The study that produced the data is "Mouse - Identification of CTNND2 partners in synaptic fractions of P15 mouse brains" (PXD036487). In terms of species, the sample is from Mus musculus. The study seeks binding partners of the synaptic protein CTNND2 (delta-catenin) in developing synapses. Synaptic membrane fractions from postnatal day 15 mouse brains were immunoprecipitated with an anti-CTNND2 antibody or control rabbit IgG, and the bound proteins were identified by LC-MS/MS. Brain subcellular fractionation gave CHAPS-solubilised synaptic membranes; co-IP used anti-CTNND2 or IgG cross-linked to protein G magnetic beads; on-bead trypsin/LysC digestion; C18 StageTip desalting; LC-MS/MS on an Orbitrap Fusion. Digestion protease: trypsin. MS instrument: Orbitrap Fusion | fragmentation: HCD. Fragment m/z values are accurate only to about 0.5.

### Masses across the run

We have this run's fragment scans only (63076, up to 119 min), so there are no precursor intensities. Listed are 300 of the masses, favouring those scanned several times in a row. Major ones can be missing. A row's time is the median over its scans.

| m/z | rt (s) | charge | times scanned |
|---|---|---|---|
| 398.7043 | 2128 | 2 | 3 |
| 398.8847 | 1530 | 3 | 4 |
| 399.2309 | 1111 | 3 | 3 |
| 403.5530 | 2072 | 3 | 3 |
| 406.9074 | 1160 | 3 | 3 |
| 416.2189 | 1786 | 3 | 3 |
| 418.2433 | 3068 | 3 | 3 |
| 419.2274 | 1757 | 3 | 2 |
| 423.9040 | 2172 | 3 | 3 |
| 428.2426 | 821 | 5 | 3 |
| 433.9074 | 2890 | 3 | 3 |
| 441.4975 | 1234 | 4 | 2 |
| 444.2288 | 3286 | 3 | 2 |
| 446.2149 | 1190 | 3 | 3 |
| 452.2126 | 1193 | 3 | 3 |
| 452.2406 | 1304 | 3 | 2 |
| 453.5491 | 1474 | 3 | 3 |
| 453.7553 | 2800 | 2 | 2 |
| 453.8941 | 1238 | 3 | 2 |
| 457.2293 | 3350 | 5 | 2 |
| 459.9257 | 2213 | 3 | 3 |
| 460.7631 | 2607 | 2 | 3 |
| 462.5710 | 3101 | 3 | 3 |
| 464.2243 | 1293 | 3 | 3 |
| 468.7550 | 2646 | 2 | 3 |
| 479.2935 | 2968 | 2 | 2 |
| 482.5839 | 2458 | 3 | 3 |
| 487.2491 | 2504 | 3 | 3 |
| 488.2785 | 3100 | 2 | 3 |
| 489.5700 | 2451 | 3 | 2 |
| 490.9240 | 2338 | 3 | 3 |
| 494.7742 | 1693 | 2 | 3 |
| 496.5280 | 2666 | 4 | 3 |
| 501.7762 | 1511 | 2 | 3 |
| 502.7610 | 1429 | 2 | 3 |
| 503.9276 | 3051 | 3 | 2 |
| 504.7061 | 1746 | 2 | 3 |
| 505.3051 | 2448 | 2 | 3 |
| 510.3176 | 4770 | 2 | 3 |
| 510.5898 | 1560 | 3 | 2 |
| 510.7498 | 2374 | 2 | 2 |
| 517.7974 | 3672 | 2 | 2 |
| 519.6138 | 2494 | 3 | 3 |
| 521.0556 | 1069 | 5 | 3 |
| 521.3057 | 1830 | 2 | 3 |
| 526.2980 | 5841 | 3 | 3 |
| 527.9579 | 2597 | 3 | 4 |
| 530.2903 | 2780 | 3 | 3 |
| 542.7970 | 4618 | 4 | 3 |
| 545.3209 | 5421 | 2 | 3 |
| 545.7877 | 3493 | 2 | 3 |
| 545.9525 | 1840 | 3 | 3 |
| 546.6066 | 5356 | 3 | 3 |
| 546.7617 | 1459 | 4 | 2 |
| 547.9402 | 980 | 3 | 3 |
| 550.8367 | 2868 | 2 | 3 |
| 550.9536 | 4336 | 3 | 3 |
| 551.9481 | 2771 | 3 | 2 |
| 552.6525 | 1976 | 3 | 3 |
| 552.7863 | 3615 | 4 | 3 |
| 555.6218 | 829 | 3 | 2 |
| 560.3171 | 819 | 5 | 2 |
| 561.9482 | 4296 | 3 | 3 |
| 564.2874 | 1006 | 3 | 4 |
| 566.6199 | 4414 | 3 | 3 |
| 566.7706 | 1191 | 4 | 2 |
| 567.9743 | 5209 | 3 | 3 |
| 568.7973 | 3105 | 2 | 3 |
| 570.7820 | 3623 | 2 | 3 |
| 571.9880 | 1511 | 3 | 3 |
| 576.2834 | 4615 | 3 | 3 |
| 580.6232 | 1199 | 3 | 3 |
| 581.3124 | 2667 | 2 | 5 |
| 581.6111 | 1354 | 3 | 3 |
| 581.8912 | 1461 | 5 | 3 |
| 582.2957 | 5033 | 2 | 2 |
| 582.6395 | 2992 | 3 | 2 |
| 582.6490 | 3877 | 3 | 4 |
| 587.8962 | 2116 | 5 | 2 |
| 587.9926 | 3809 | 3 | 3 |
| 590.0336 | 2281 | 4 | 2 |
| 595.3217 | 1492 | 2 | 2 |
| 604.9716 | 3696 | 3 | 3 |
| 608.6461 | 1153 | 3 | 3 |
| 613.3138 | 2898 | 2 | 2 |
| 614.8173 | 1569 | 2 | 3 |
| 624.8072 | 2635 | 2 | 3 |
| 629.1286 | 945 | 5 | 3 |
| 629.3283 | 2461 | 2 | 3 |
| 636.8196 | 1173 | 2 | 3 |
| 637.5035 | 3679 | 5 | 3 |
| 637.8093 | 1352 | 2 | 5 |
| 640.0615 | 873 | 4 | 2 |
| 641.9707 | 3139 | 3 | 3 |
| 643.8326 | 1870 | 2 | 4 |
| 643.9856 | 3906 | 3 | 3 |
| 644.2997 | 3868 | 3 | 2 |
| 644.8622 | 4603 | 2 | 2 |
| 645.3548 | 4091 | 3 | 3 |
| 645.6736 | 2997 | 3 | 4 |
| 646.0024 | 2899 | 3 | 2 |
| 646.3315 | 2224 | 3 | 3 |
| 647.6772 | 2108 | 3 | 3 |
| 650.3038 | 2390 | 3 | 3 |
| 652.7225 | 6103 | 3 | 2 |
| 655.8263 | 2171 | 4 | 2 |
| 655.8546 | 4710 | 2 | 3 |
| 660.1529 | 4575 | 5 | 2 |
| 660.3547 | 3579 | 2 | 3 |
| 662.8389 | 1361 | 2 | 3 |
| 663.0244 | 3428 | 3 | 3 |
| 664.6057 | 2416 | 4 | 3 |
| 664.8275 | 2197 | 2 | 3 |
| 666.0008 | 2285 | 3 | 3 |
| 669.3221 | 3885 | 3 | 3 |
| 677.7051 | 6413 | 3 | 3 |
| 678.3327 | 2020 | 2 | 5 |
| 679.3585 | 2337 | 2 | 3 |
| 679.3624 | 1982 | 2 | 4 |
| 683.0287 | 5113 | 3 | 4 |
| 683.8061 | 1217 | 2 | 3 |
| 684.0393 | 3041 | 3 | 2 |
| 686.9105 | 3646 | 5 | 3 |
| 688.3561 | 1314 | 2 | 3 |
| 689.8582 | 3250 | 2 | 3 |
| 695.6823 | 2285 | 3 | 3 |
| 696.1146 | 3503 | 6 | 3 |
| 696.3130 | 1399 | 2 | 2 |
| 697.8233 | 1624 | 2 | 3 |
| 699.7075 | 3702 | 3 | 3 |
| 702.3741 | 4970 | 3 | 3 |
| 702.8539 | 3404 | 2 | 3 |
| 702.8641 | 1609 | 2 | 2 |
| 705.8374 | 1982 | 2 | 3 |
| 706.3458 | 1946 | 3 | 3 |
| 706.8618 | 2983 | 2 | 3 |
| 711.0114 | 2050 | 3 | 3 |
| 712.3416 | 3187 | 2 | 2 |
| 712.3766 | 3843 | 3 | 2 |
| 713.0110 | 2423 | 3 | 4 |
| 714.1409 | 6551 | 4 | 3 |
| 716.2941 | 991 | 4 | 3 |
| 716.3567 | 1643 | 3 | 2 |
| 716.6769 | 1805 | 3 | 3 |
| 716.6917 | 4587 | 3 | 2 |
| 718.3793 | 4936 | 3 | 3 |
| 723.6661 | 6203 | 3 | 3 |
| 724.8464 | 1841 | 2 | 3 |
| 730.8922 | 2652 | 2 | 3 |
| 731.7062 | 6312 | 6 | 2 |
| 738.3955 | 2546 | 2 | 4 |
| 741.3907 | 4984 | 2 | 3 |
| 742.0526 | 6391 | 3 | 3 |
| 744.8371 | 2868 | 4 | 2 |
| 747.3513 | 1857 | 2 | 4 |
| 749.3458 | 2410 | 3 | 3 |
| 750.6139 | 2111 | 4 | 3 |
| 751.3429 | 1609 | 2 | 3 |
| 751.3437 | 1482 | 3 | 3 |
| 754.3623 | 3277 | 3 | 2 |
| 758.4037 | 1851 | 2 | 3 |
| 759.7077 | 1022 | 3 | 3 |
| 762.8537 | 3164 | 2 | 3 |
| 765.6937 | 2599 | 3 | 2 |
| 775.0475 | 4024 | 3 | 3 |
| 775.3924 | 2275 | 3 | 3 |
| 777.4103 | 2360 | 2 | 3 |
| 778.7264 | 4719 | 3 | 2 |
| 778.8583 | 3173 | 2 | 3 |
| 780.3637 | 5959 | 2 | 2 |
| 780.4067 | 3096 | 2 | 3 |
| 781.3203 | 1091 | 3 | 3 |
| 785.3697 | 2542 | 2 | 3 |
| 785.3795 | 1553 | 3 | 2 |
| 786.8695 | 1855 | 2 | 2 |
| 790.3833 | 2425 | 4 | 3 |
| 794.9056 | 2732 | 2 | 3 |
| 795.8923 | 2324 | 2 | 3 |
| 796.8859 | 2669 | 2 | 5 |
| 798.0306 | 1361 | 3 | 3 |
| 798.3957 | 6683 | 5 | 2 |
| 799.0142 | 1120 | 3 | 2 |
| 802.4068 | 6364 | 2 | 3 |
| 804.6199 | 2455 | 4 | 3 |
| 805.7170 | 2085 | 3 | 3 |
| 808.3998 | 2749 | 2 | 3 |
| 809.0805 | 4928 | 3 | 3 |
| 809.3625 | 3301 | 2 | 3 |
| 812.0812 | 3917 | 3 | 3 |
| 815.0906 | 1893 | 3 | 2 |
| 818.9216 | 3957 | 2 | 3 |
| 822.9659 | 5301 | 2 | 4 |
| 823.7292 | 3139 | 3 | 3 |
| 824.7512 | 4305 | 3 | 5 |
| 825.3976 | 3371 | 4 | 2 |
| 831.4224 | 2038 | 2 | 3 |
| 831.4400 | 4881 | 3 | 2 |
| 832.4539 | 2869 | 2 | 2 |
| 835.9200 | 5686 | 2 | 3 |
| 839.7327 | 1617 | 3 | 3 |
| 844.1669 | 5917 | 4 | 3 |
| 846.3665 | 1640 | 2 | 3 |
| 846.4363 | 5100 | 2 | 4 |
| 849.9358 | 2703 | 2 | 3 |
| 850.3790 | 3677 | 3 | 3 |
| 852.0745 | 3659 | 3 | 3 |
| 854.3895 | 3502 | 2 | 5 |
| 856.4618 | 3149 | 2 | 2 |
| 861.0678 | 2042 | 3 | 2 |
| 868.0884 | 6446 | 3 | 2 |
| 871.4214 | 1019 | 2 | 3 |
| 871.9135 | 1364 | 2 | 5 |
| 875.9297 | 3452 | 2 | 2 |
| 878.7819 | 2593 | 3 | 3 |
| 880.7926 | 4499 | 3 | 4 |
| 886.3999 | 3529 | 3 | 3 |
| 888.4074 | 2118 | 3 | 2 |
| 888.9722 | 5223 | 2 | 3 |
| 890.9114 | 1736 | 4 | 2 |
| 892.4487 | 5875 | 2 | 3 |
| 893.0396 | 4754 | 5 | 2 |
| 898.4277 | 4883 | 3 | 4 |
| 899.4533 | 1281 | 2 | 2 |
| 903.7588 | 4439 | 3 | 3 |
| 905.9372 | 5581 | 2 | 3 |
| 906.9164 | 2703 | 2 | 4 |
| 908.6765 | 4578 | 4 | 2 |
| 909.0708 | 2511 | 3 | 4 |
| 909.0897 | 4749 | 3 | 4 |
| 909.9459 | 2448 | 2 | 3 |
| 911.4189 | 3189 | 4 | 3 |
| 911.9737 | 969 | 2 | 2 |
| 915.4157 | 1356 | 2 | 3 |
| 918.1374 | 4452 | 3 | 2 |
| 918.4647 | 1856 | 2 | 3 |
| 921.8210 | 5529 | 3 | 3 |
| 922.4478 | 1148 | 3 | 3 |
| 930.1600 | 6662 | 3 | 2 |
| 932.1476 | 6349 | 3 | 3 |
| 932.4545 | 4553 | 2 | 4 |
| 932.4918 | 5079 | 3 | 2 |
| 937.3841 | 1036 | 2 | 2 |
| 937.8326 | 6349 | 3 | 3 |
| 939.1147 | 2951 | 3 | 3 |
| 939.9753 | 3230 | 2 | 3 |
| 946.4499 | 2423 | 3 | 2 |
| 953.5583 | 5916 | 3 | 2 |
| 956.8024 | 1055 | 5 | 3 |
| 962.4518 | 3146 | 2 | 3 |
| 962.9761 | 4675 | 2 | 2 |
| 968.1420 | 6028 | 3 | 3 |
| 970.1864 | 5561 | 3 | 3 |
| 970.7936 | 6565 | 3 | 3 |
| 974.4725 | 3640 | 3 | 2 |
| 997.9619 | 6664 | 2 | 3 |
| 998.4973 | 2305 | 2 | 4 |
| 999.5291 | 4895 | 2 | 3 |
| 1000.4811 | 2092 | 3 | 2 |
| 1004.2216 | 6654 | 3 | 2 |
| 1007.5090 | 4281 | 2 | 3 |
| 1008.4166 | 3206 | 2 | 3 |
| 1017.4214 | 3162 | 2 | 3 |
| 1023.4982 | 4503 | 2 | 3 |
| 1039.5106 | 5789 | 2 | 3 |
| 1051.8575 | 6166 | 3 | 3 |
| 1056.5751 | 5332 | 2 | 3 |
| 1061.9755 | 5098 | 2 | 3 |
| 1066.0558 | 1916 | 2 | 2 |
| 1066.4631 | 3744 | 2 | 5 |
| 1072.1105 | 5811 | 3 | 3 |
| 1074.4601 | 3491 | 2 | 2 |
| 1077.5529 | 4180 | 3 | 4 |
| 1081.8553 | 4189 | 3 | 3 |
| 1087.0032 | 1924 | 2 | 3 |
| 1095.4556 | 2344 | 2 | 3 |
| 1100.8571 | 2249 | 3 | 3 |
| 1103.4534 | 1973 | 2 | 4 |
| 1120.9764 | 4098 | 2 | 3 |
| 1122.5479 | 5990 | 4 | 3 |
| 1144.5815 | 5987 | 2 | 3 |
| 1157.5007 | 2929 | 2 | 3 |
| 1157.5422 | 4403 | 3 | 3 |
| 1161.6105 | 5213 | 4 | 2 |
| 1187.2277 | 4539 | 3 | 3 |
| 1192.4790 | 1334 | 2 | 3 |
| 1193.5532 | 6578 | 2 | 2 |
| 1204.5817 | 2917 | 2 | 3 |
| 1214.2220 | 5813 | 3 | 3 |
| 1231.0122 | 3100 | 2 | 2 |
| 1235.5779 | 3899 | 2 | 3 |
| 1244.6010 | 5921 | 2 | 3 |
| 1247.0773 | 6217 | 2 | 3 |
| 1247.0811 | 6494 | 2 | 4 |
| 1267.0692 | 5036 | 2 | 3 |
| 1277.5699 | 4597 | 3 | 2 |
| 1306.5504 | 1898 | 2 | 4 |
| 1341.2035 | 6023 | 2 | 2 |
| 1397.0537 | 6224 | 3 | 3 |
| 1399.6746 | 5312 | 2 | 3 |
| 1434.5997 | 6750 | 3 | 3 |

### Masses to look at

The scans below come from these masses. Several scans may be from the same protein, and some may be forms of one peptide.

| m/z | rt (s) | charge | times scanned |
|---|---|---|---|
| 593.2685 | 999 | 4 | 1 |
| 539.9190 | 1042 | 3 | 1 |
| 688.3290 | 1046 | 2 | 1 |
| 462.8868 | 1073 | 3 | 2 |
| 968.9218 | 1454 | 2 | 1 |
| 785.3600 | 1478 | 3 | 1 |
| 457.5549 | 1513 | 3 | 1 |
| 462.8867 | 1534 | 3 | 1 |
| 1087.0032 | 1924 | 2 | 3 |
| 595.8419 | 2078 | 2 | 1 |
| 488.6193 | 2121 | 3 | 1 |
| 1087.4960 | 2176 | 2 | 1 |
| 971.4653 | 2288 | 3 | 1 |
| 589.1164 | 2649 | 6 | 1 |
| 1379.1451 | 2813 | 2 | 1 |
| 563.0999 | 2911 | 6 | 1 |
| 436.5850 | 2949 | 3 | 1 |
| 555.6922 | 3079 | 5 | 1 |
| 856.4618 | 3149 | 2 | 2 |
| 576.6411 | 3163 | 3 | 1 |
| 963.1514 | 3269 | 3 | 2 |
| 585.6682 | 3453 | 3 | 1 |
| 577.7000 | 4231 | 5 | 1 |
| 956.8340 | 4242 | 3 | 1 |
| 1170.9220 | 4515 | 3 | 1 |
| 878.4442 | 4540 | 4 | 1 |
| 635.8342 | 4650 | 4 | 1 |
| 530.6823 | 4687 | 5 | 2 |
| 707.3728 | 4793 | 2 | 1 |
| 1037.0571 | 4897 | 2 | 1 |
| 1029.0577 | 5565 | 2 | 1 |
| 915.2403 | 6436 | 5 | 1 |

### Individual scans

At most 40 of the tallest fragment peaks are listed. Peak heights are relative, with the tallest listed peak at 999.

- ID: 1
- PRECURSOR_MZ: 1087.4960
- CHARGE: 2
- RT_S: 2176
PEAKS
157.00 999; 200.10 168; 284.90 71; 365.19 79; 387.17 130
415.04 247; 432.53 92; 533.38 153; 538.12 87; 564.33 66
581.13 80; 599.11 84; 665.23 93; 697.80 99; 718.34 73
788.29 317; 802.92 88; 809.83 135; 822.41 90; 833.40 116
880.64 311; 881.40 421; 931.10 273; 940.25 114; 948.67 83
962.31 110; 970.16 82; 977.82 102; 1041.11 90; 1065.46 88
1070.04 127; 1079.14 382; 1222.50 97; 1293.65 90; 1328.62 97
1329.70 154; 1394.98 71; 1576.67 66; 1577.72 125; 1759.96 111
Ions assigned: y4 533.38; y11 1222.50; y12 1293.65; y15++ 788.29; y17 1759.96; y17++ 880.64; y18++ 931.10; b2 200.10; b4 415.04; b6 599.11; b9 881.40; b6-H2O 581.13; a4 or y3-NH3 387.17
Match: AQNTPSPGQAQ(deam)ADSSSLEQEK
How sure: medium
Other candidates: AQNTPSPGQAQADSSSLEQ(deam)EK [very low]
Localization is not certain.
From: Myotubularin-related protein 5 (Sbf1, Q6ZPE2), if the peptide is right

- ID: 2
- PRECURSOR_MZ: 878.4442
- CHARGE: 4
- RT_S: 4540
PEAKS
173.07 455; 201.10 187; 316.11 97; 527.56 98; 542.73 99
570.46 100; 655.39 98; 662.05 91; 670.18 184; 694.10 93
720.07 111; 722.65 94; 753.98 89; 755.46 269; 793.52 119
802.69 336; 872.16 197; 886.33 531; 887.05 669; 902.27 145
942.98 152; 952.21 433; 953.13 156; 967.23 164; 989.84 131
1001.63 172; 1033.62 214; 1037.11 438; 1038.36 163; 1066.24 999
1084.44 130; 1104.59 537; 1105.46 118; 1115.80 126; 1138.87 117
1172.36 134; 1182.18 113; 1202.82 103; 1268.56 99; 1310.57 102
Ions assigned: y9 967.23; y14++ 753.98; y15++ 802.69; y17++ 886.33; y18++ 952.21; y19++ 1001.63; y20++ 1037.11; y30+++ 1033.62; y31+++ 1066.24; y32+++ 1104.59; b2 201.10; b3 316.11; b14++ 720.07; b15++ 755.46; y18-H2O++ 942.98; a2 173.07; y12 or b12 1268.56
Match: TVDPSDSRVPLTAVAVMPAPHTSITMASSDSTLR
How sure: fairly high
From: WD repeat-containing protein 81 (Wdr81, Q5ND34)

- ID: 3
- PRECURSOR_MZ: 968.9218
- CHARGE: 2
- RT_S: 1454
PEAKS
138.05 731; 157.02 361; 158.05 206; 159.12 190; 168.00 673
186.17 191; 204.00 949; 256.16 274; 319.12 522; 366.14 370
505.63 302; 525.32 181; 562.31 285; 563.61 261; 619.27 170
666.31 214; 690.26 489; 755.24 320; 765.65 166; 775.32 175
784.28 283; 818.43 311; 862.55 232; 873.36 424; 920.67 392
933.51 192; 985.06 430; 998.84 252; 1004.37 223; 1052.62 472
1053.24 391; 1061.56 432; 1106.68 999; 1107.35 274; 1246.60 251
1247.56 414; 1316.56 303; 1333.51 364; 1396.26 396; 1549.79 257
Ions assigned: y3 319.12; y5 562.31; y6 690.26; y7 818.43; y8 933.51; y9 1061.56; y11 1246.60; y12 1333.51; y14 1549.79; y14++ 775.32; b10 1004.37; b12 1247.56; b3-H2O 256.16; b2-H2O or y1-H2O 157.02
Match: SSVNTDSGQQDQQGWGSR
How sure: high
From: Putative GTP-binding protein 6 (Gtpbp6, Q3U6U5)

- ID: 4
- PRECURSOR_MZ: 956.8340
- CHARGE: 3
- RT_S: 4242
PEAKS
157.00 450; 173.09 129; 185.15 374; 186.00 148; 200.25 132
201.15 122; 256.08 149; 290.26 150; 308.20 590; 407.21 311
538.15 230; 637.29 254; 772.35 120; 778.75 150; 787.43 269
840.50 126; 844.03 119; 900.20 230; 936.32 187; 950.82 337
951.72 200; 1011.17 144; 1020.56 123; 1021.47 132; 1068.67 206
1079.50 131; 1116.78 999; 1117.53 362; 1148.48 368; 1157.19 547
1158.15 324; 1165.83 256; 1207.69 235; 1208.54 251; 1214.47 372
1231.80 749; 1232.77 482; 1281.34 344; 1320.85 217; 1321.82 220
Ions assigned: y9 1068.67; y14++ 840.50; y19++ 1116.78; y21++ 1231.80; y22++ 1281.34; y23+++ 900.20; b3 308.20; b4 407.21; b5 538.15; b6 637.29; b12 1320.85; b3-H2O 290.26; parent-H2O+++ 950.82; b12 M+1 1321.82
Match: GLHVMVPDIVQMHIETLEAVHRESK
How sure: fairly high
From: Myotubularin-related protein 5 (Sbf1, Q6ZPE2)

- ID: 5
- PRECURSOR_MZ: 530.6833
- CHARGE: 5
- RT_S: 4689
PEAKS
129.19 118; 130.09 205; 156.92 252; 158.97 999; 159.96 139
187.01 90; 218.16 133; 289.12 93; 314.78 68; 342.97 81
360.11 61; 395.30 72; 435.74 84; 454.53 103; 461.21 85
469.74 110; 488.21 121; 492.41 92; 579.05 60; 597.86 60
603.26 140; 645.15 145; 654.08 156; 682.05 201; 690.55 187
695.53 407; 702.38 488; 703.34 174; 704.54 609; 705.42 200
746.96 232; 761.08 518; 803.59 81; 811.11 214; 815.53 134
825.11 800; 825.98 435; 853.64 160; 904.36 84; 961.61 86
Ions assigned: y2 218.16; y3 289.12; y4 360.11; y5 488.21; y6 603.26; y7 702.38; y8 815.53; b3 395.30; b11++ 654.08; b12++ 704.54; b13++ 761.08; b14++ 825.11; y1-H2O 129.19; y1-NH3 130.09; b12-H2O++ 695.53; immonium W 158.97; y7 M+1 703.34
Match: THRPFPRLDEGTIQWIVDQAAAK
How sure: high
From: Myotubularin-related protein 5 (Sbf1, Q6ZPE2)

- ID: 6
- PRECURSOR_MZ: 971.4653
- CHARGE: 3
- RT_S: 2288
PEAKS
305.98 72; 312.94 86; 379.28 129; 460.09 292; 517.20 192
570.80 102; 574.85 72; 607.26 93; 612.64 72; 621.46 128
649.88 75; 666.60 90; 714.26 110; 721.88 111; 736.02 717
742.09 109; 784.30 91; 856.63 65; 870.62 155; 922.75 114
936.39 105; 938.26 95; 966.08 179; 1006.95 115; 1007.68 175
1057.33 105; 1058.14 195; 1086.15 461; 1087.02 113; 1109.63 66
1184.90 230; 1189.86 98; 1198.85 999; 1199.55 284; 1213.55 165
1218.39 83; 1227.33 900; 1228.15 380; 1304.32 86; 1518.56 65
Ions assigned: y3 305.98; y5 460.09; y6 517.20; y8 742.09; b6++ 379.28; b11++ 570.80; b12++ 621.46; b14++ 736.02; b15++ 784.30; b17++ 870.62; b18++ 936.39; b20++ 1006.95; b21++ 1057.33; b22++ 1086.15; b24++ 1198.85; b25++ 1227.33; b27++ 1304.32; b29+++ 922.75; a12 1213.55; b24-H2O++ or b24-NH3++ 1189.86; b25-H2O++ or b25-NH3++ 1218.39
Match: RSRVEEPGGTATTQPTAMAATGPQGPGTGE
How sure: fairly high
From: Forkhead box protein K1 (Foxk1, P42128)

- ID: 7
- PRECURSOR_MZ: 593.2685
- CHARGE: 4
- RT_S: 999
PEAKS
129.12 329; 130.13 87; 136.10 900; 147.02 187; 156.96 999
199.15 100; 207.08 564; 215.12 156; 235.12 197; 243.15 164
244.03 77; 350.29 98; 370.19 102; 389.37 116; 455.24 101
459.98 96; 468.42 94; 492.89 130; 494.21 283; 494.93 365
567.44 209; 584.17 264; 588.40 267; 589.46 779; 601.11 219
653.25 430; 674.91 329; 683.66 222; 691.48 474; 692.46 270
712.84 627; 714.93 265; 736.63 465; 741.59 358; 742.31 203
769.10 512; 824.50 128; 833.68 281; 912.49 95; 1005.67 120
Ions assigned: y1 147.02; y5 455.24; y7++ 370.19; y10++ 492.89; y13++ 653.25; y21+++ 712.84; y22+++ 736.63; b2 235.12; b3 350.29; b22+++ 742.31; y1-H2O 129.12; y6-H2O 584.17; a2 207.08; immonium Y 136.10
Match: YADSSGRNTLSSFSSAHM(ox)GGHGK
How sure: fairly high
From: Myotubularin-related protein 5 (Sbf1, Q6ZPE2)

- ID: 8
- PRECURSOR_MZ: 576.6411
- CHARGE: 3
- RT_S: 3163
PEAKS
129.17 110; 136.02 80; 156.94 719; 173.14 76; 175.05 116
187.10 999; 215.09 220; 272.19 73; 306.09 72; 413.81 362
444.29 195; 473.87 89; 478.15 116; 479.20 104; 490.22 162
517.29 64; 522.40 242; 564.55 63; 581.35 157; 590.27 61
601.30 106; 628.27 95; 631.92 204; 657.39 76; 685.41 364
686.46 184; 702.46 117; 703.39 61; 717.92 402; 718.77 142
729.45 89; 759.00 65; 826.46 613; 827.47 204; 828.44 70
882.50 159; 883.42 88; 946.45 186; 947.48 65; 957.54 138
Ions assigned: y1 175.05; y5 601.30; y6 702.46; y8 946.45; y8++ 473.87; y9++ 522.40; b3++ 173.14; b4 444.29; b6 628.27; b7 685.41; b11++ 564.55; y1-H2O 156.94; a1 129.17; a7 657.39; b7 M+1 686.46; y6 M+1 703.39; y8 M+1 947.48
Match: RSTVPSGPPM(ox)TAILER
How sure: high
From: Myotubularin-related protein 5 (Sbf1, Q6ZPE2)

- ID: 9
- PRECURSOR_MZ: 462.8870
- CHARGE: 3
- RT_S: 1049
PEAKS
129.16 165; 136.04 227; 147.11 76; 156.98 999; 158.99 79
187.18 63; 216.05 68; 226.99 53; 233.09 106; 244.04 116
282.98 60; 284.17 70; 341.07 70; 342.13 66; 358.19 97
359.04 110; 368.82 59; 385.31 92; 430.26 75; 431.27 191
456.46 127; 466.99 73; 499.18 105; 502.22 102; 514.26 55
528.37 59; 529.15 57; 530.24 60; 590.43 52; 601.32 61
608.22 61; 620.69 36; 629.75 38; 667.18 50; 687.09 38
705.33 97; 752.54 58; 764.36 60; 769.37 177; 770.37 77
Ions assigned: y1 147.11; y2 284.17; y3 431.27; y4 502.22; y5 601.32; y7 769.37; y7++ 385.31; b2 244.04; b11++ 620.69; y1-H2O 129.16; b3-NH3 341.07; b3 or b6++ 358.19; immonium Y 136.04; y7 M+1 770.37
Match: NENPYPAVAM(ox)HK
How sure: high
From: Myotubularin-related protein 5 (Sbf1, Q6ZPE2)

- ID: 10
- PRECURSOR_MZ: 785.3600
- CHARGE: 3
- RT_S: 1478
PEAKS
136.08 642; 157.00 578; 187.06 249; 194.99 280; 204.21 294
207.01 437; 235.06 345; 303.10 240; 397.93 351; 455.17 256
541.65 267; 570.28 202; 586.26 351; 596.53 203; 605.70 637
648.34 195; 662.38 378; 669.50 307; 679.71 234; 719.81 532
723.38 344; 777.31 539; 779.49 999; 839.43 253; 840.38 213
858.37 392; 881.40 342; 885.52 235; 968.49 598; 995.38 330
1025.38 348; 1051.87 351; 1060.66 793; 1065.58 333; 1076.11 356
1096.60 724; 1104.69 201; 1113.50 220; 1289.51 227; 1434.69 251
Ions assigned: y2 204.21; y5 455.17; y6 586.26; y7 723.38; y9 881.40; y10 968.49; y13 1289.51; y21++ 1060.66; b2 235.06; b10 1065.58; b21++ 1076.11; b22++ 1104.69; y2-NH3 187.06; a2 207.01; y8++ or y4 397.93; parent-H2O+++ 779.49; immonium Y 136.08
Match: YADSSGRNTLSSFSSAHMGGHGK
How sure: fairly high
From: Myotubularin-related protein 5 (Sbf1, Q6ZPE2)

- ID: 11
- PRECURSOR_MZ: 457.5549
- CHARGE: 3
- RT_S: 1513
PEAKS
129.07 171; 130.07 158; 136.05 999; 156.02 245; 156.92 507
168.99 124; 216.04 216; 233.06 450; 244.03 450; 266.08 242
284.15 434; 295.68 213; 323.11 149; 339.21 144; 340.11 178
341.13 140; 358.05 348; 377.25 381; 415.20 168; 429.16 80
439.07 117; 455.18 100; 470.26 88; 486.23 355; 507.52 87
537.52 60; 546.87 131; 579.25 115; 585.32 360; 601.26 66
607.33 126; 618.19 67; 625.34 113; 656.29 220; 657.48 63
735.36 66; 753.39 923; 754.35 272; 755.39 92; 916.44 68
Against scan 9, the neutral mass is about 16.00 Da lighter. Recurring here: that scan's b2 and y2. Moved by the same mass, divided by the ion's charge: scan 9's y3 to 415.20, y4 to 486.23, y5 to 585.32, y7 to 753.39, y7++ to 377.25.
Ions assigned: y2 284.15; y3 415.20; y4 486.23; y5 585.32; y6 656.29; y7 753.39; y7++ 377.25; y8 916.44; y9++ 507.52; b2 244.03; b4 455.18; b5 618.19; y1-H2O 129.07; y2-H2O 266.08; y7-H2O 735.36; b3-H2O 340.11; b5-NH3 601.26; a2 216.04; b3 or b6++ 358.05; immonium Y 136.05; y6 M+1 657.48; y7 M+1 754.35
Match: NENPYPAVAMHK
How sure: high
From: Myotubularin-related protein 5 (Sbf1, Q6ZPE2)

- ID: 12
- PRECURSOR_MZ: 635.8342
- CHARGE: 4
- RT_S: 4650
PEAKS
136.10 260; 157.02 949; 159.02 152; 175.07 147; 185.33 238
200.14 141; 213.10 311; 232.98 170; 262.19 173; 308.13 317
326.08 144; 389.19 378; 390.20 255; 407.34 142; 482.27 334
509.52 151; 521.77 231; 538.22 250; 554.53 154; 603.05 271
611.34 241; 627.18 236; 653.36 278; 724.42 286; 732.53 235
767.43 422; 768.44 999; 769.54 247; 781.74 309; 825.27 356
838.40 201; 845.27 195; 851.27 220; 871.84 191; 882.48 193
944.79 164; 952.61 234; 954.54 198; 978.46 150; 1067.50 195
Ions assigned: y1 175.07; y4 482.27; y5 611.34; y6 724.42; y7 825.27; y8 954.54; y12++ 732.53; y13++ 781.74; y13+++ 521.77; y14++ 838.40; y16++ 944.79; b3 308.13; b4 407.34; b6 653.36; b9 978.46; b4-H2O 389.19; y1-H2O or y2++ 157.02; y10++ or b11++ 603.05; y9 or y18++ 1067.50
Match: GLHVM(ox)VPDIVQMHIETLEAVHR
How sure: high
From: Myotubularin-related protein 5 (Sbf1, Q6ZPE2)

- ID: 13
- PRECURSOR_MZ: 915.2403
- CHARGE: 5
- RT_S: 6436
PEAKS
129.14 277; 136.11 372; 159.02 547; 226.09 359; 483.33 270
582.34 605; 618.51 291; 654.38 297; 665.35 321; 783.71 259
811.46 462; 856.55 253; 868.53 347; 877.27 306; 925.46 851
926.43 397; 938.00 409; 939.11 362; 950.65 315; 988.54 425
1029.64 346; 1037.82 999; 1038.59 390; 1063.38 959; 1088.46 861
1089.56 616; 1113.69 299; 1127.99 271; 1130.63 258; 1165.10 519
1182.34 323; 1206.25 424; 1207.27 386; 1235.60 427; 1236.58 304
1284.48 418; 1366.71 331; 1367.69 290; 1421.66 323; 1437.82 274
Ions assigned: y5 654.38; y7 868.53; y8 925.46; y9 1088.46; y10 1235.60; y10++ 618.51; y11 1366.71; y12 1437.82; y15++ 950.65; y18++ 1113.69; y28+++ 1127.99; b5 483.33; b6 582.34; b8 811.46; b10 1029.64; b19++ 1037.82; b20++ 1130.63; b7-H2O 665.35; b21-H2O++ 1165.10; immonium Y 136.11; immonium W 159.02; y8 M+1 926.43; y9 M+1 1089.56; y10 M+1 1236.58; y11 M+1 1367.69
Match: KLSPGVTQFAYSCVQEHVVWSTPQFWEAMFYGDVQTHIR
How sure: high
From: Myotubularin-related protein 5 (Sbf1, Q6ZPE2)

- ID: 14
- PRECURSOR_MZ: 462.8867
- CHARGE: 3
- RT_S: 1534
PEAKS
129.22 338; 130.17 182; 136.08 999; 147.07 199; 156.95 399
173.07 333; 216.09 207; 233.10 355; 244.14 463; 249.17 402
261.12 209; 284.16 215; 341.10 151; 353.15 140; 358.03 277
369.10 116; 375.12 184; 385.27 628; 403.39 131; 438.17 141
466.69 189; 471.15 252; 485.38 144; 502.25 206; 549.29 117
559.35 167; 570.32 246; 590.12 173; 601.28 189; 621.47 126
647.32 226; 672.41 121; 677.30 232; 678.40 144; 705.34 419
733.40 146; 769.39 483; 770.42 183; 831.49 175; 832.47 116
The same precursor as scan 9, but 8 min later. Shared peaks include that scan's b2, y1, y2, y4, y5, y7 and y7++.
Ions assigned: y1 147.07; y2 284.16; y4 502.25; y5 601.28; y6 672.41; y7 769.39; y7++ 385.27; y8++ 466.69; b2 244.14; b3-NH3 341.10; b4-NH3 438.17; a2 or y3++ 216.09; b3 or b6++ 358.03; immonium Y 136.08; y7 M+1 770.42
Match: NENPYPAVAM(ox)HK
How sure: high
From: Myotubularin-related protein 5 (Sbf1, Q6ZPE2)

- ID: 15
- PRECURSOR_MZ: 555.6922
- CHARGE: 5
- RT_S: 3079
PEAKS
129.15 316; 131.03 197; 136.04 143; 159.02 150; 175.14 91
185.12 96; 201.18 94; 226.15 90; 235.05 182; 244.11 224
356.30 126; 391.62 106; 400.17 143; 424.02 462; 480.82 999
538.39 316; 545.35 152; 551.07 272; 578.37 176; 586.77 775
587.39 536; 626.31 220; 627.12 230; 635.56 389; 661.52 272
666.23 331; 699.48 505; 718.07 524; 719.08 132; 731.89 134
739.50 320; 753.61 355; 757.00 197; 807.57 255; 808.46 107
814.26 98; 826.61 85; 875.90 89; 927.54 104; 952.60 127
Ions assigned: y1 175.14; y3 400.17; y8++ 480.82; y10++ 586.77; y11++ 635.56; y13++ 699.48; y14++ 757.00; y15++ 807.57; y16++ 875.90; b2 185.12; b6 626.31; b7 739.50; b8 826.61; b9 927.54; b14++ 718.07; b15++ 753.61; y4-H2O or y9++ 538.39
Match: LAGRDLLSTPHTN(deam)GAPPDSGFLRPQR
How sure: high
From: Myotubularin-related protein 5 (Sbf1, Q6ZPE2)

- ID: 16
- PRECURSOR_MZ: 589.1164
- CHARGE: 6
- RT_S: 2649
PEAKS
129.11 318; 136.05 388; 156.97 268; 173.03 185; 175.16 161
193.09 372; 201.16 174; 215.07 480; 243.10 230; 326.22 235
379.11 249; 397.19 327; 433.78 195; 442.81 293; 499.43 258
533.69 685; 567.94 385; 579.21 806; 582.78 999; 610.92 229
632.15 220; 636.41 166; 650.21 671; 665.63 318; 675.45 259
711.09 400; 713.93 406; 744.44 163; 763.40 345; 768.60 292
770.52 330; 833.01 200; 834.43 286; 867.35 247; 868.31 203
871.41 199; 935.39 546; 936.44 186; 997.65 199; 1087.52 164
Ions assigned: y1 175.16; y7 770.52; y8++ 442.81; y9 997.65; y9++ 499.43; y10++ 567.94; y11++ 632.15; y12++ 675.45; y14++ 833.01; y19+++ 744.44; b8 871.41; b12++ 650.21; y8-NH3 867.35; a2 193.09; y17+++ or b18+++ 665.63; b14++ or y13++ 768.60; immonium Y 136.05
Match: GYPHLCSICDLPVHSN(deam)KEWSQHINGASHSRR
How sure: low
Other candidates: GYPHLCSICDLPVHSNKEWSQHIN(deam)GASHSRR [very low]; GYPHLCSICDLPVHSNKEWSQHINGASHSRR as its M+1 isotope [very low]; GYPHLCSICDLPVHSNKEWSQ(deam)HINGASHSRR [very low]
From: Matrin-3 (Matr3, Q8K310)

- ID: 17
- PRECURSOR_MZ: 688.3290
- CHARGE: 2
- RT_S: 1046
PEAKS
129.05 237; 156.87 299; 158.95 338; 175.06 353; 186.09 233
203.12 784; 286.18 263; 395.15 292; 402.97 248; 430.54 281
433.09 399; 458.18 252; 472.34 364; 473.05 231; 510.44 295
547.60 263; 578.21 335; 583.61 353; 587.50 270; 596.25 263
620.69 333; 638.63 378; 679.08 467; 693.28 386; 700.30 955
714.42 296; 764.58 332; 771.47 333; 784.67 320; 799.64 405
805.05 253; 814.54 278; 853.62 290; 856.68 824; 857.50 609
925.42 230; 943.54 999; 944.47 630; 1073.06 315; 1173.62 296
Ions assigned: y6 700.30; y7 799.64; y8 856.68; y9 943.54; y9++ 472.34; y11 1173.62; y11++ 587.50; b2 203.12; b4 433.09; y1-H2O 129.05; y9-H2O 925.42; b2-NH3 186.09; b3-H2O 286.18; a2 175.06; parent-H2O++ 679.08; y9 M+1 944.47
Match: VCTESGVTSDHLK
How sure: high
From: Myotubularin-related protein 5 (Sbf1, Q6ZPE2)

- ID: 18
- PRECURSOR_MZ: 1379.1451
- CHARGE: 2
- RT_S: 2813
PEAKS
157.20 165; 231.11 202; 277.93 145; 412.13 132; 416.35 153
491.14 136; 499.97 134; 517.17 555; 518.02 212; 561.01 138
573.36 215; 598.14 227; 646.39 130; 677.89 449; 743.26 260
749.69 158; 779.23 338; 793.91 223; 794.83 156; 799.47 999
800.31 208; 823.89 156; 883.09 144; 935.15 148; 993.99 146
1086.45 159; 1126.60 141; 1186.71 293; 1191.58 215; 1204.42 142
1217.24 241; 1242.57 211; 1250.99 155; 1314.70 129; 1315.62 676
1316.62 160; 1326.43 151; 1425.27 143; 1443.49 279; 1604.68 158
Ions assigned: y6 517.17; y9 799.47; b12 1186.71; b13 1314.70; y28-H2O++ 1326.43; a5 573.36; y6 M+1 518.02; y9 M+1 800.31
Match: SRVEEPGGTATTQPTAMAATGPQGPGTGE as its M+1 isotope
How sure: low
Other candidates: SRVEEPGGTATTQPTAMAATGPQ(deam)GPGTGE [very low]
Either deamidation, or the instrument picked a heavier isotope.
From: Forkhead box protein K1 (Foxk1, P42128), if the peptide is right

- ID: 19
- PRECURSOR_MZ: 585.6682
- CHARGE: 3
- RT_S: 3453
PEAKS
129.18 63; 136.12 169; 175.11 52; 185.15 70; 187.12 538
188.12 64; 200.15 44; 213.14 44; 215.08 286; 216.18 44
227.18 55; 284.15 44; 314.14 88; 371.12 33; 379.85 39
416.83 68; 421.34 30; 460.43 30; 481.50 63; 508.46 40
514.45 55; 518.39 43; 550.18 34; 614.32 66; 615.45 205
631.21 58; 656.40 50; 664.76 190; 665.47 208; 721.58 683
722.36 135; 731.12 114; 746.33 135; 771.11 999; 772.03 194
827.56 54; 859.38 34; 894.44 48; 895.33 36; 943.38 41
Ions assigned: y1 175.11; y3 421.34; y4 550.18; y6++ 379.85; y10++ 615.45; y11++ 664.76; y12++ 721.58; y13++ 771.11; y14++ 827.56; b2 215.08; b3 314.14; a2 187.12
Match: TLVLVSRLDHAEVFR
How sure: high
From: Myotubularin-related protein 5 (Sbf1, Q6ZPE2)

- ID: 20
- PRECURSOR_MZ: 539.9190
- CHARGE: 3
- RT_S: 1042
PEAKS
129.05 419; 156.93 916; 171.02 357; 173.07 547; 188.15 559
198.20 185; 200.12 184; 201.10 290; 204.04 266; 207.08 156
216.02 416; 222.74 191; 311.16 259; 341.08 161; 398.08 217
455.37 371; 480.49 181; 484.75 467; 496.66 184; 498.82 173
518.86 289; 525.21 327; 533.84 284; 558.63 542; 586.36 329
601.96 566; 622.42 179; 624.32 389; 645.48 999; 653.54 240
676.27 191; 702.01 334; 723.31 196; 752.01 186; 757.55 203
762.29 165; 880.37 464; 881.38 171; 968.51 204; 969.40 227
Relative to scan 10, this peptide measures about 736.32 Da lighter. The peaks in common include scan 10's y2, y5, y6, y7 and y10.
Ions assigned: y2 204.04; y3 341.08; y3++ 171.02; y5 455.37; y6 586.36; y7 723.31; y10 968.51; y10++ 484.75; y11++ 558.63; y12++ 601.96; y13++ 645.48; y14++ 702.01; b2 216.02; y1-H2O 129.05; b2-H2O 198.20; b3-H2O 311.16; a2 188.15; a6 622.42; y4 or y8++ 398.08
Match: NTLSSFSSAHMGGHGK
How sure: high
From: Myotubularin-related protein 5 (Sbf1, Q6ZPE2)

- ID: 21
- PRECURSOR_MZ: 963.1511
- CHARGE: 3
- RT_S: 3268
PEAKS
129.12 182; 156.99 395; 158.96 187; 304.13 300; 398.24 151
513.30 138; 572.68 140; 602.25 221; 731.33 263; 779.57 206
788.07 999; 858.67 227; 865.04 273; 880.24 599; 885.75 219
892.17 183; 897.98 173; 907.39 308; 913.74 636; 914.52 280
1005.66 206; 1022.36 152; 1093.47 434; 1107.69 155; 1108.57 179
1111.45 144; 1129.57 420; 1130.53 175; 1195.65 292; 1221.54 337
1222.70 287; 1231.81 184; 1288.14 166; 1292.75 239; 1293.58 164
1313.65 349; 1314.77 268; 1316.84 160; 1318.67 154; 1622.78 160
Ions assigned: y8 907.39; y9 1022.36; y10 1093.47; y11 1221.54; y12 1292.75; y15++ 788.07; y17++ 880.24; y23++ 1231.81; y24++ 1288.14; y25++ 1316.84; b2 156.99; b11 1129.57; b13 1313.65; b18++ 897.98; a5 398.24; a2 or y1-H2O 129.12; b11 M+1 1130.53; y11 M+1 1222.70; y12 M+1 1293.58; b13 M+1 1314.77
Match: GVVGLFK(me)AQNTPSPGQAQADSSSLEQEK
How sure: very low
From: Myotubularin-related protein 5 (Sbf1, Q6ZPE2), if the peptide is right

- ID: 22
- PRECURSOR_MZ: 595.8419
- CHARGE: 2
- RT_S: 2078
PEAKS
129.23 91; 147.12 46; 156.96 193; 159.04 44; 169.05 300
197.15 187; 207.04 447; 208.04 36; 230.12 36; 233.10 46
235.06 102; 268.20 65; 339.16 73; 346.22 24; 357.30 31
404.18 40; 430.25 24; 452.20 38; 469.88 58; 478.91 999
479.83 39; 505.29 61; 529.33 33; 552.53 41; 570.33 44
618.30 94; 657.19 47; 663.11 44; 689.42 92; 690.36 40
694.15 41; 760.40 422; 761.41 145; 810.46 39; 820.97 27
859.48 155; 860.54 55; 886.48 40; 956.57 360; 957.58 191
Ions assigned: y1 147.12; y3 404.18; y4 505.29; y5 618.30; y6 689.42; y7 760.40; y8 859.48; y8++ 430.25; y9 956.57; y9++ 478.91; y10++ 552.53; b2 235.06; y1-H2O 129.23; a2 207.04; y6 M+1 690.36; y7 M+1 761.41; y8 M+1 860.54; y9 M+1 957.58
Match: SFPVAALTKEK
How sure: high
From: Myotubularin-related protein 5 (Sbf1, Q6ZPE2)

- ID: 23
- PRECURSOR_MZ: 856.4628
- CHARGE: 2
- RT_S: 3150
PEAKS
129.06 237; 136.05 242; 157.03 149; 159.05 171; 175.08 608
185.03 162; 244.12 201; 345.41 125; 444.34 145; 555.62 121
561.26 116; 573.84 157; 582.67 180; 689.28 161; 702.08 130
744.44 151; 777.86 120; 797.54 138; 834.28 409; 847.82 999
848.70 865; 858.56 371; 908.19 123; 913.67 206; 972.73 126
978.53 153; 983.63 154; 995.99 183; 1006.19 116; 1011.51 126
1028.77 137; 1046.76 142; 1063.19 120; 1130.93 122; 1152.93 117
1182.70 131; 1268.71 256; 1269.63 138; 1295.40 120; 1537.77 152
Ions assigned: y1 175.08; y12 1268.71; b2 244.12; b4 444.34; b12 1182.70; b15 1537.77; y1-H2O 157.03; a1 129.06; parent-H2O++ 847.82; y12 M+1 1269.63
Match: RSTVPSGPPMTAILER
How sure: fairly high
From: Myotubularin-related protein 5 (Sbf1, Q6ZPE2)

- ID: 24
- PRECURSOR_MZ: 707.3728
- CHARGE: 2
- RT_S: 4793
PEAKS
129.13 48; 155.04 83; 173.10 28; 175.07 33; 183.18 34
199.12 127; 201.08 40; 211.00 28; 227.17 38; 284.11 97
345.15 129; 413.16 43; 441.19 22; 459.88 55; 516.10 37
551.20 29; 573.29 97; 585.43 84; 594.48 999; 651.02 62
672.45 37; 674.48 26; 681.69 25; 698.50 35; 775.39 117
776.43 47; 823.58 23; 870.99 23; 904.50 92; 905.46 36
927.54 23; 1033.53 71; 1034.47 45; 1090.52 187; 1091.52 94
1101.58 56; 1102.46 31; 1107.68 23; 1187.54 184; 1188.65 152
Ions assigned: y1 175.07; y3 345.15; y5 573.29; y6 672.45; y7 775.39; y8 904.50; y9 1033.53; y10 1090.52; y11 1187.54; y11++ 594.48; y12++ 651.02; b2 227.17; y11-H2O++ 585.43; a2 199.12; parent-H2O++ 698.50; y7 M+1 776.43; y8 M+1 905.46; y9 M+1 1034.47; y10 M+1 1091.52; y11 M+1 1188.65
Match: LLPGEECVLDGLR
How sure: high
From: Myotubularin-related protein 5 (Sbf1, Q6ZPE2)

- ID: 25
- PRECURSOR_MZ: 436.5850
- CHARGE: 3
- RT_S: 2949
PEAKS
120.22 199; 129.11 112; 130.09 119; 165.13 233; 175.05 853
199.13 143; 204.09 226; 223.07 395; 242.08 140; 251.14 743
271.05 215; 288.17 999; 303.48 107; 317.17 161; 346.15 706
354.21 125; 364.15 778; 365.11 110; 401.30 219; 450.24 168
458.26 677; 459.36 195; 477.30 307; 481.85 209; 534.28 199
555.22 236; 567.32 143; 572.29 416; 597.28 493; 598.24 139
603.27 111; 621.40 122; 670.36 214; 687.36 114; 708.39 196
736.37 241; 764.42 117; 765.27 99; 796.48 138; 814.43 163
Ions assigned: y1 175.05; y2 288.17; y3 401.30; y4 458.26; y5 572.29; y6 687.36; b2 251.14; b3 364.15; b4 477.30; b5 534.28; b6 621.40; b7 736.37; b11++ 567.32; y6-NH3 670.36; b3-H2O 346.15; a2 223.07; b3 M+1 365.11; y4 M+1 459.36
Match: HLLLGSDNGIIR
How sure: high
From: WD repeat-containing protein 81 (Wdr81, Q5ND34)

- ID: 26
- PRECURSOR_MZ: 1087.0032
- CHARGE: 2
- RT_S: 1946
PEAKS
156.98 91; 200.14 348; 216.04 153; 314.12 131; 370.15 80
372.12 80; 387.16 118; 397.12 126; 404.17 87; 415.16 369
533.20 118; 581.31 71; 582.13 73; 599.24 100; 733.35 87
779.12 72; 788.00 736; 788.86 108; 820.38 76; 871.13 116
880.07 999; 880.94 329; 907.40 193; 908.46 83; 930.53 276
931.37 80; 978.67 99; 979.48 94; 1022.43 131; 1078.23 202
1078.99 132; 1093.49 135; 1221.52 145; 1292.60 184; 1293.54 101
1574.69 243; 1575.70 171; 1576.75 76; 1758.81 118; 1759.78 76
Ions assigned: y3 404.17; y4 533.20; y6 733.35; y7 820.38; y8 907.40; y9 1022.43; y10 1093.49; y11 1221.52; y12 1292.60; y15 1574.69; y15++ 788.00; y17 1758.81; y17++ 880.07; y18++ 930.53; b2 200.14; b3 314.12; b4 415.16; b6 599.24; y15-H2O++ 779.12; y17-H2O++ 871.13; y19-H2O++ 978.67; b4-H2O 397.12; b6-H2O 581.31; b6-NH3 582.13; a4 or y3-NH3 387.16; parent-H2O++ 1078.23; y8 M+1 908.46; y12 M+1 1293.54; y15 M+1 1575.70; y17 M+1 1759.78
Match: AQNTPSPGQAQADSSSLEQEK
How sure: high
From: Myotubularin-related protein 5 (Sbf1, Q6ZPE2)

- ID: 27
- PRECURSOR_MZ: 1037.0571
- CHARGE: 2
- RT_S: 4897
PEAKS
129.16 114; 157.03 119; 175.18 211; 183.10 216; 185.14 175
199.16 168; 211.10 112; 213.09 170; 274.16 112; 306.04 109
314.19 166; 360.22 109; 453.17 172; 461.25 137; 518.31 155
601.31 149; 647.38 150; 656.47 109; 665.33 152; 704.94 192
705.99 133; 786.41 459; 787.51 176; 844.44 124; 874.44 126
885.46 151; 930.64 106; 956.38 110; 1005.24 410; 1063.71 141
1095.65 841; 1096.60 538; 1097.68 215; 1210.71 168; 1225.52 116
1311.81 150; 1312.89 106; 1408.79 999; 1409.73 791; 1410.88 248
Ions assigned: y1 175.18; y2 274.16; y7 786.41; y8 885.46; y10 1095.65; y11 1210.71; y12 1311.81; y12++ 656.47; y13 1408.79; y13++ 704.94; b2 213.09; b3 360.22; b4 461.25; b5 518.31; b6 665.33; y1-H2O 157.03; a2 185.14; b6-H2O or y12-H2O++ 647.38; y7 M+1 787.51; y10 M+1 1096.60; y12 M+1 1312.89; y13 M+1 1409.73
Match: VIFTGM(ox)PTDPLVGEQVVVR
How sure: high
From: Myotubularin-related protein 5 (Sbf1, Q6ZPE2)

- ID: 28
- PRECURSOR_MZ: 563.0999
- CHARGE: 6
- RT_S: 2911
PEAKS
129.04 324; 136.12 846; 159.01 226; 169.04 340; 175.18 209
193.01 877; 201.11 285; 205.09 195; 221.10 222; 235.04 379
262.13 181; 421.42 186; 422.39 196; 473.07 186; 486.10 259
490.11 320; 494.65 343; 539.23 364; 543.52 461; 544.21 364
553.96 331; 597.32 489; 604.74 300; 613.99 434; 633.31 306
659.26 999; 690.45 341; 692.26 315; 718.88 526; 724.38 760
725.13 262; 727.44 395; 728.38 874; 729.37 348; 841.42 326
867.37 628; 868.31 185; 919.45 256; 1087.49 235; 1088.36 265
Ions assigned: y1 175.18; y2 262.13; y4 486.10; y7 728.38; y8 841.42; y8++ 421.42; y10++ 553.96; y12++ 690.45; y16++ 919.45; y17+++ 659.26; y18+++ 692.26; y19+++ 724.38; b2 221.10; b19+++ 727.44; a2 193.01; y11++ or y6-NH3 597.32; immonium Y 136.12; immonium W 159.01; y7 M+1 729.37
Match: GYPHLCSICDLPVHSNKEWSQHINGASHSR as its M+1 isotope
How sure: low
Other candidates: GYPHLCSICDLPVHSN(deam)KEWSQHINGASHSR [very low]
Either deamidation, or the instrument picked a heavier isotope.
From: Matrin-3 (Matr3, Q8K310), if the peptide is right

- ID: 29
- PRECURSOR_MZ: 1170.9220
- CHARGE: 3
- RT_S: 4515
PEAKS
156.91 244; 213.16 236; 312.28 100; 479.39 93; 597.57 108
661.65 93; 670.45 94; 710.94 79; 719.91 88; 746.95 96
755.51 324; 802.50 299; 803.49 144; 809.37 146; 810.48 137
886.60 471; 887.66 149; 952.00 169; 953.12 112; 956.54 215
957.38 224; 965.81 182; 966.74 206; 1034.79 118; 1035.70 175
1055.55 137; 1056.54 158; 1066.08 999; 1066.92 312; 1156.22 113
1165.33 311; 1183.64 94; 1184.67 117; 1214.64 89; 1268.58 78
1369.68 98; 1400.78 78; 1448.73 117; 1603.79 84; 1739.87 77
Same neutral mass as scan 2, in a different charge state and at about the same time. Recurring here: that scan's b14++, b15++, y15++, y17++, y18++ and y31+++.
Ions assigned: y13 1369.68; y15 1603.79; y15++ 802.50; y17++ 886.60; y18++ 952.00; y28++ 1448.73; y31+++ 1066.08; b9 957.38; b9++ 479.39; b13++ 670.45; b14++ 719.91; b15++ 755.51; b17 1739.87; b14-H2O++ 710.94
Match: TVDPSDSRVPLTAVAVMPAPHTSITMASSDSTLR
How sure: fairly high
From: WD repeat-containing protein 81 (Wdr81, Q5ND34)

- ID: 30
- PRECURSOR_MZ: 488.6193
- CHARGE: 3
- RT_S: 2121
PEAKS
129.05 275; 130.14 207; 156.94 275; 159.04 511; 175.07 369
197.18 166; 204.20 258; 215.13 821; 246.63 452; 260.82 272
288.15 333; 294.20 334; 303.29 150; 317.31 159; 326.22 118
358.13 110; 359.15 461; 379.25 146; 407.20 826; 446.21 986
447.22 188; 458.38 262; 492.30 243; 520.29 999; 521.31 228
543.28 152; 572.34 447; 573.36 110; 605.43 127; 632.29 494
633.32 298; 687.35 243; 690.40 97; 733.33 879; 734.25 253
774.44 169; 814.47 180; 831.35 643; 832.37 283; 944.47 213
Against scan 25, this peptide measures about 156.10 Da heavier. Recurring here: that scan's y1, y2, y4, y5 and y6. Shifted by that mass: scan 25's b2 to 407.20 (b3 here), b3 to 520.29 (b4 here), b5 to 690.40 (b6 here).
Ions assigned: y1 175.07; y2 288.15; y4 458.38; y5 572.34; y6 687.35; y7 774.44; y8 831.35; y9 944.47; b2 294.20; b3 407.20; b3++ 204.20; b4 520.29; b4++ 260.82; b5++ 317.31; b6 690.40; a1 129.05; a3 379.25; a4 492.30; a5 605.43; b4 M+1 521.31; y5 M+1 573.36; y8 M+1 832.37
Match: RHLLLGSDNGIIR
How sure: high
From: WD repeat-containing protein 81 (Wdr81, Q5ND34)

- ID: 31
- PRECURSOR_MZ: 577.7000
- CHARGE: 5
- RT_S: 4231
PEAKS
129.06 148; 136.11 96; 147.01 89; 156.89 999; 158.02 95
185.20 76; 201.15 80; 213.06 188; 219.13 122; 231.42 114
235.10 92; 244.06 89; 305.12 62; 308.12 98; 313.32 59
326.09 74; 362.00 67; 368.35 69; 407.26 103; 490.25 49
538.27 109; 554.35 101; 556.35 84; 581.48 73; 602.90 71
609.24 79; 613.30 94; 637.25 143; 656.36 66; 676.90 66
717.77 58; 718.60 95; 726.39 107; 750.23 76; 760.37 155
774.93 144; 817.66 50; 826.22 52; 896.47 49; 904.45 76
Relative to scan 4, this peptide measures about 15.98 Da heavier. Recurring here: that scan's b3, b4, b5 and b6.
Ions assigned: y1 147.01; y5 656.36; y7 826.22; y13++ 774.93; y18+++ 717.77; y19+++ 750.23; b3 308.12; b4 407.26; b5 538.27; b6 637.25; y1-H2O 129.06
Match: GLHVMVPDIVQM(ox)HIETLEAVHRESK
How sure: medium
Other candidates: GLHVM(ox)VPDIVQMHIETLEAVHRESK [very low]
Localization is not certain.
From: Myotubularin-related protein 5 (Sbf1, Q6ZPE2)

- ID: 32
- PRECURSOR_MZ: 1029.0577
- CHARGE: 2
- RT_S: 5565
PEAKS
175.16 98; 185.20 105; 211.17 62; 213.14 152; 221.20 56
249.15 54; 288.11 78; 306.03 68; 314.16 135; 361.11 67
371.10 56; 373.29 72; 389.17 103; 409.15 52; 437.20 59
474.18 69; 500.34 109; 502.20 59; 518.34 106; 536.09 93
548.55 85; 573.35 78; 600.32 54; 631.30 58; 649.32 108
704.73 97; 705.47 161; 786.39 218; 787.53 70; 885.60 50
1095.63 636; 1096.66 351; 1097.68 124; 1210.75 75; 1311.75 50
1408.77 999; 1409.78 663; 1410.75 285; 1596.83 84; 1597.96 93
Against scan 27, this peptide measures about 16.00 Da lighter. Shared peaks include that scan's y1, y7, y8, y10, y11, y12, y13 and y13++. Moved by the same mass: scan 27's b6 to 649.32.
Ions assigned: y1 175.16; y3 373.29; y5 600.32; y7 786.39; y8 885.60; y10 1095.63; y10++ 548.55; y11 1210.75; y12 1311.75; y13 1408.77; y13++ 704.73; y15 1596.83; b2 213.14; b5 518.34; b6 649.32; b5-H2O 500.34; b6-H2O 631.30; a2 185.20; y7 M+1 787.53; y10 M+1 1096.66; y13 M+1 1409.78; y15 M+1 1597.96
Match: VIFTGMPTDPLVGEQVVVR
How sure: high
From: Myotubularin-related protein 5 (Sbf1, Q6ZPE2)

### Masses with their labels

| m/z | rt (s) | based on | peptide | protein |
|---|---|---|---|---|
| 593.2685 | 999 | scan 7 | YADSSGRNTLSSFSSAHM(ox)GGHGK | Sbf1 |
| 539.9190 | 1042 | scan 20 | NTLSSFSSAHMGGHGK | Sbf1 |
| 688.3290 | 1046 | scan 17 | VCTESGVTSDHLK | Sbf1 |
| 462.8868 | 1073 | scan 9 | NENPYPAVAM(ox)HK | Sbf1 |
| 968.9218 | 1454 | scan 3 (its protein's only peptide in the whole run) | SSVNTDSGQQDQQGWGSR | Gtpbp6 (rests on one peptide) |
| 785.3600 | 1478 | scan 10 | YADSSGRNTLSSFSSAHMGGHGK | Sbf1 |
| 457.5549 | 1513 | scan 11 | NENPYPAVAMHK | Sbf1 |
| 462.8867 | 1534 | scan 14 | NENPYPAVAM(ox)HK | Sbf1 |
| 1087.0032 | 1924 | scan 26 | AQNTPSPGQAQADSSSLEQEK | Sbf1 |
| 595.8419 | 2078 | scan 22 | SFPVAALTKEK | Sbf1 |
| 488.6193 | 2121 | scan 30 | RHLLLGSDNGIIR | Wdr81 |
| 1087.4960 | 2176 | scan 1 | AQNTPSPGQAQ(deam)ADSSSLEQEK (uncertain) | Sbf1, if the peptide is right |
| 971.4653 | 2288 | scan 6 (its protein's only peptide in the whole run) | RSRVEEPGGTATTQPTAMAATGPQGPGTGE | Foxk1 (rests on one peptide) |
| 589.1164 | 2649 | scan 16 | GYPHLCSICDLPVHSN(deam)KEWSQHINGASHSRR (modification uncertain) | Matr3 |
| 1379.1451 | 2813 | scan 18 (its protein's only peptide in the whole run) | SRVEEPGGTATTQPTAMAATGPQGPGTGE as its M+1 isotope (uncertain) | Foxk1, if the peptide is right (rests on one peptide) |
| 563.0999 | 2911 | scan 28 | GYPHLCSICDLPVHSNKEWSQHINGASHSR as its M+1 isotope (only a guess) | Matr3, if the peptide is right |
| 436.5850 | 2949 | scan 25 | HLLLGSDNGIIR | Wdr81 |
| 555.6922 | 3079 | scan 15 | LAGRDLLSTPHTN(deam)GAPPDSGFLRPQR | Sbf1 |
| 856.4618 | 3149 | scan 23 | RSTVPSGPPMTAILER | Sbf1 |
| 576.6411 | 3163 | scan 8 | RSTVPSGPPM(ox)TAILER | Sbf1 |
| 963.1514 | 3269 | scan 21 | GVVGLFK(me)AQNTPSPGQAQADSSSLEQEK (only a guess) | Sbf1, if the peptide is right |
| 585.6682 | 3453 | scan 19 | TLVLVSRLDHAEVFR | Sbf1 |
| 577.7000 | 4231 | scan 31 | GLHVMVPDIVQM(ox)HIETLEAVHRESK (site uncertain) | Sbf1 |
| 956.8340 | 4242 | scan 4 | GLHVMVPDIVQMHIETLEAVHRESK | Sbf1 |
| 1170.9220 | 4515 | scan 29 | TVDPSDSRVPLTAVAVMPAPHTSITMASSDSTLR | Wdr81 |
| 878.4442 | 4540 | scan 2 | TVDPSDSRVPLTAVAVMPAPHTSITMASSDSTLR | Wdr81 |
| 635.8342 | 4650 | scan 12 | GLHVM(ox)VPDIVQMHIETLEAVHR | Sbf1 |
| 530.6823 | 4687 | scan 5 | THRPFPRLDEGTIQWIVDQAAAK | Sbf1 |
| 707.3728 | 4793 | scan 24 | LLPGEECVLDGLR | Sbf1 |
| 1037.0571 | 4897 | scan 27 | VIFTGM(ox)PTDPLVGEQVVVR | Sbf1 |
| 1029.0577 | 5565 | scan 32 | VIFTGMPTDPLVGEQVVVR | Sbf1 |
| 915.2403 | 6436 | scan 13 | KLSPGVTQFAYSCVQEHVVWSTPQFWEAMFYGDVQTHIR | Sbf1 |

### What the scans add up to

- Scans 2, 25, 29 and 30: 3 peptides of WD repeat-containing protein 81 (Wdr81, Q5ND34). These scans cover residues 1725-1758 and 1919-1931 of its 1934 residues.
- Scans 4, 5, 7, 8, 9, 10, 11, 12, 13, 14, 15, 17, 19, 20, 22, 23, 24, 26, 27, 31 and 32: 15 peptides of Myotubularin-related protein 5 (Sbf1, Q6ZPE2). These scans cover residues 132-146, 477-488, 501-523, 536-551, 657-695, 837-874, 889-901, 936-965, 1223-1243, 1255-1277 and 1298-1323 of its 1867 residues. Scans 1 and 21 may belong here too.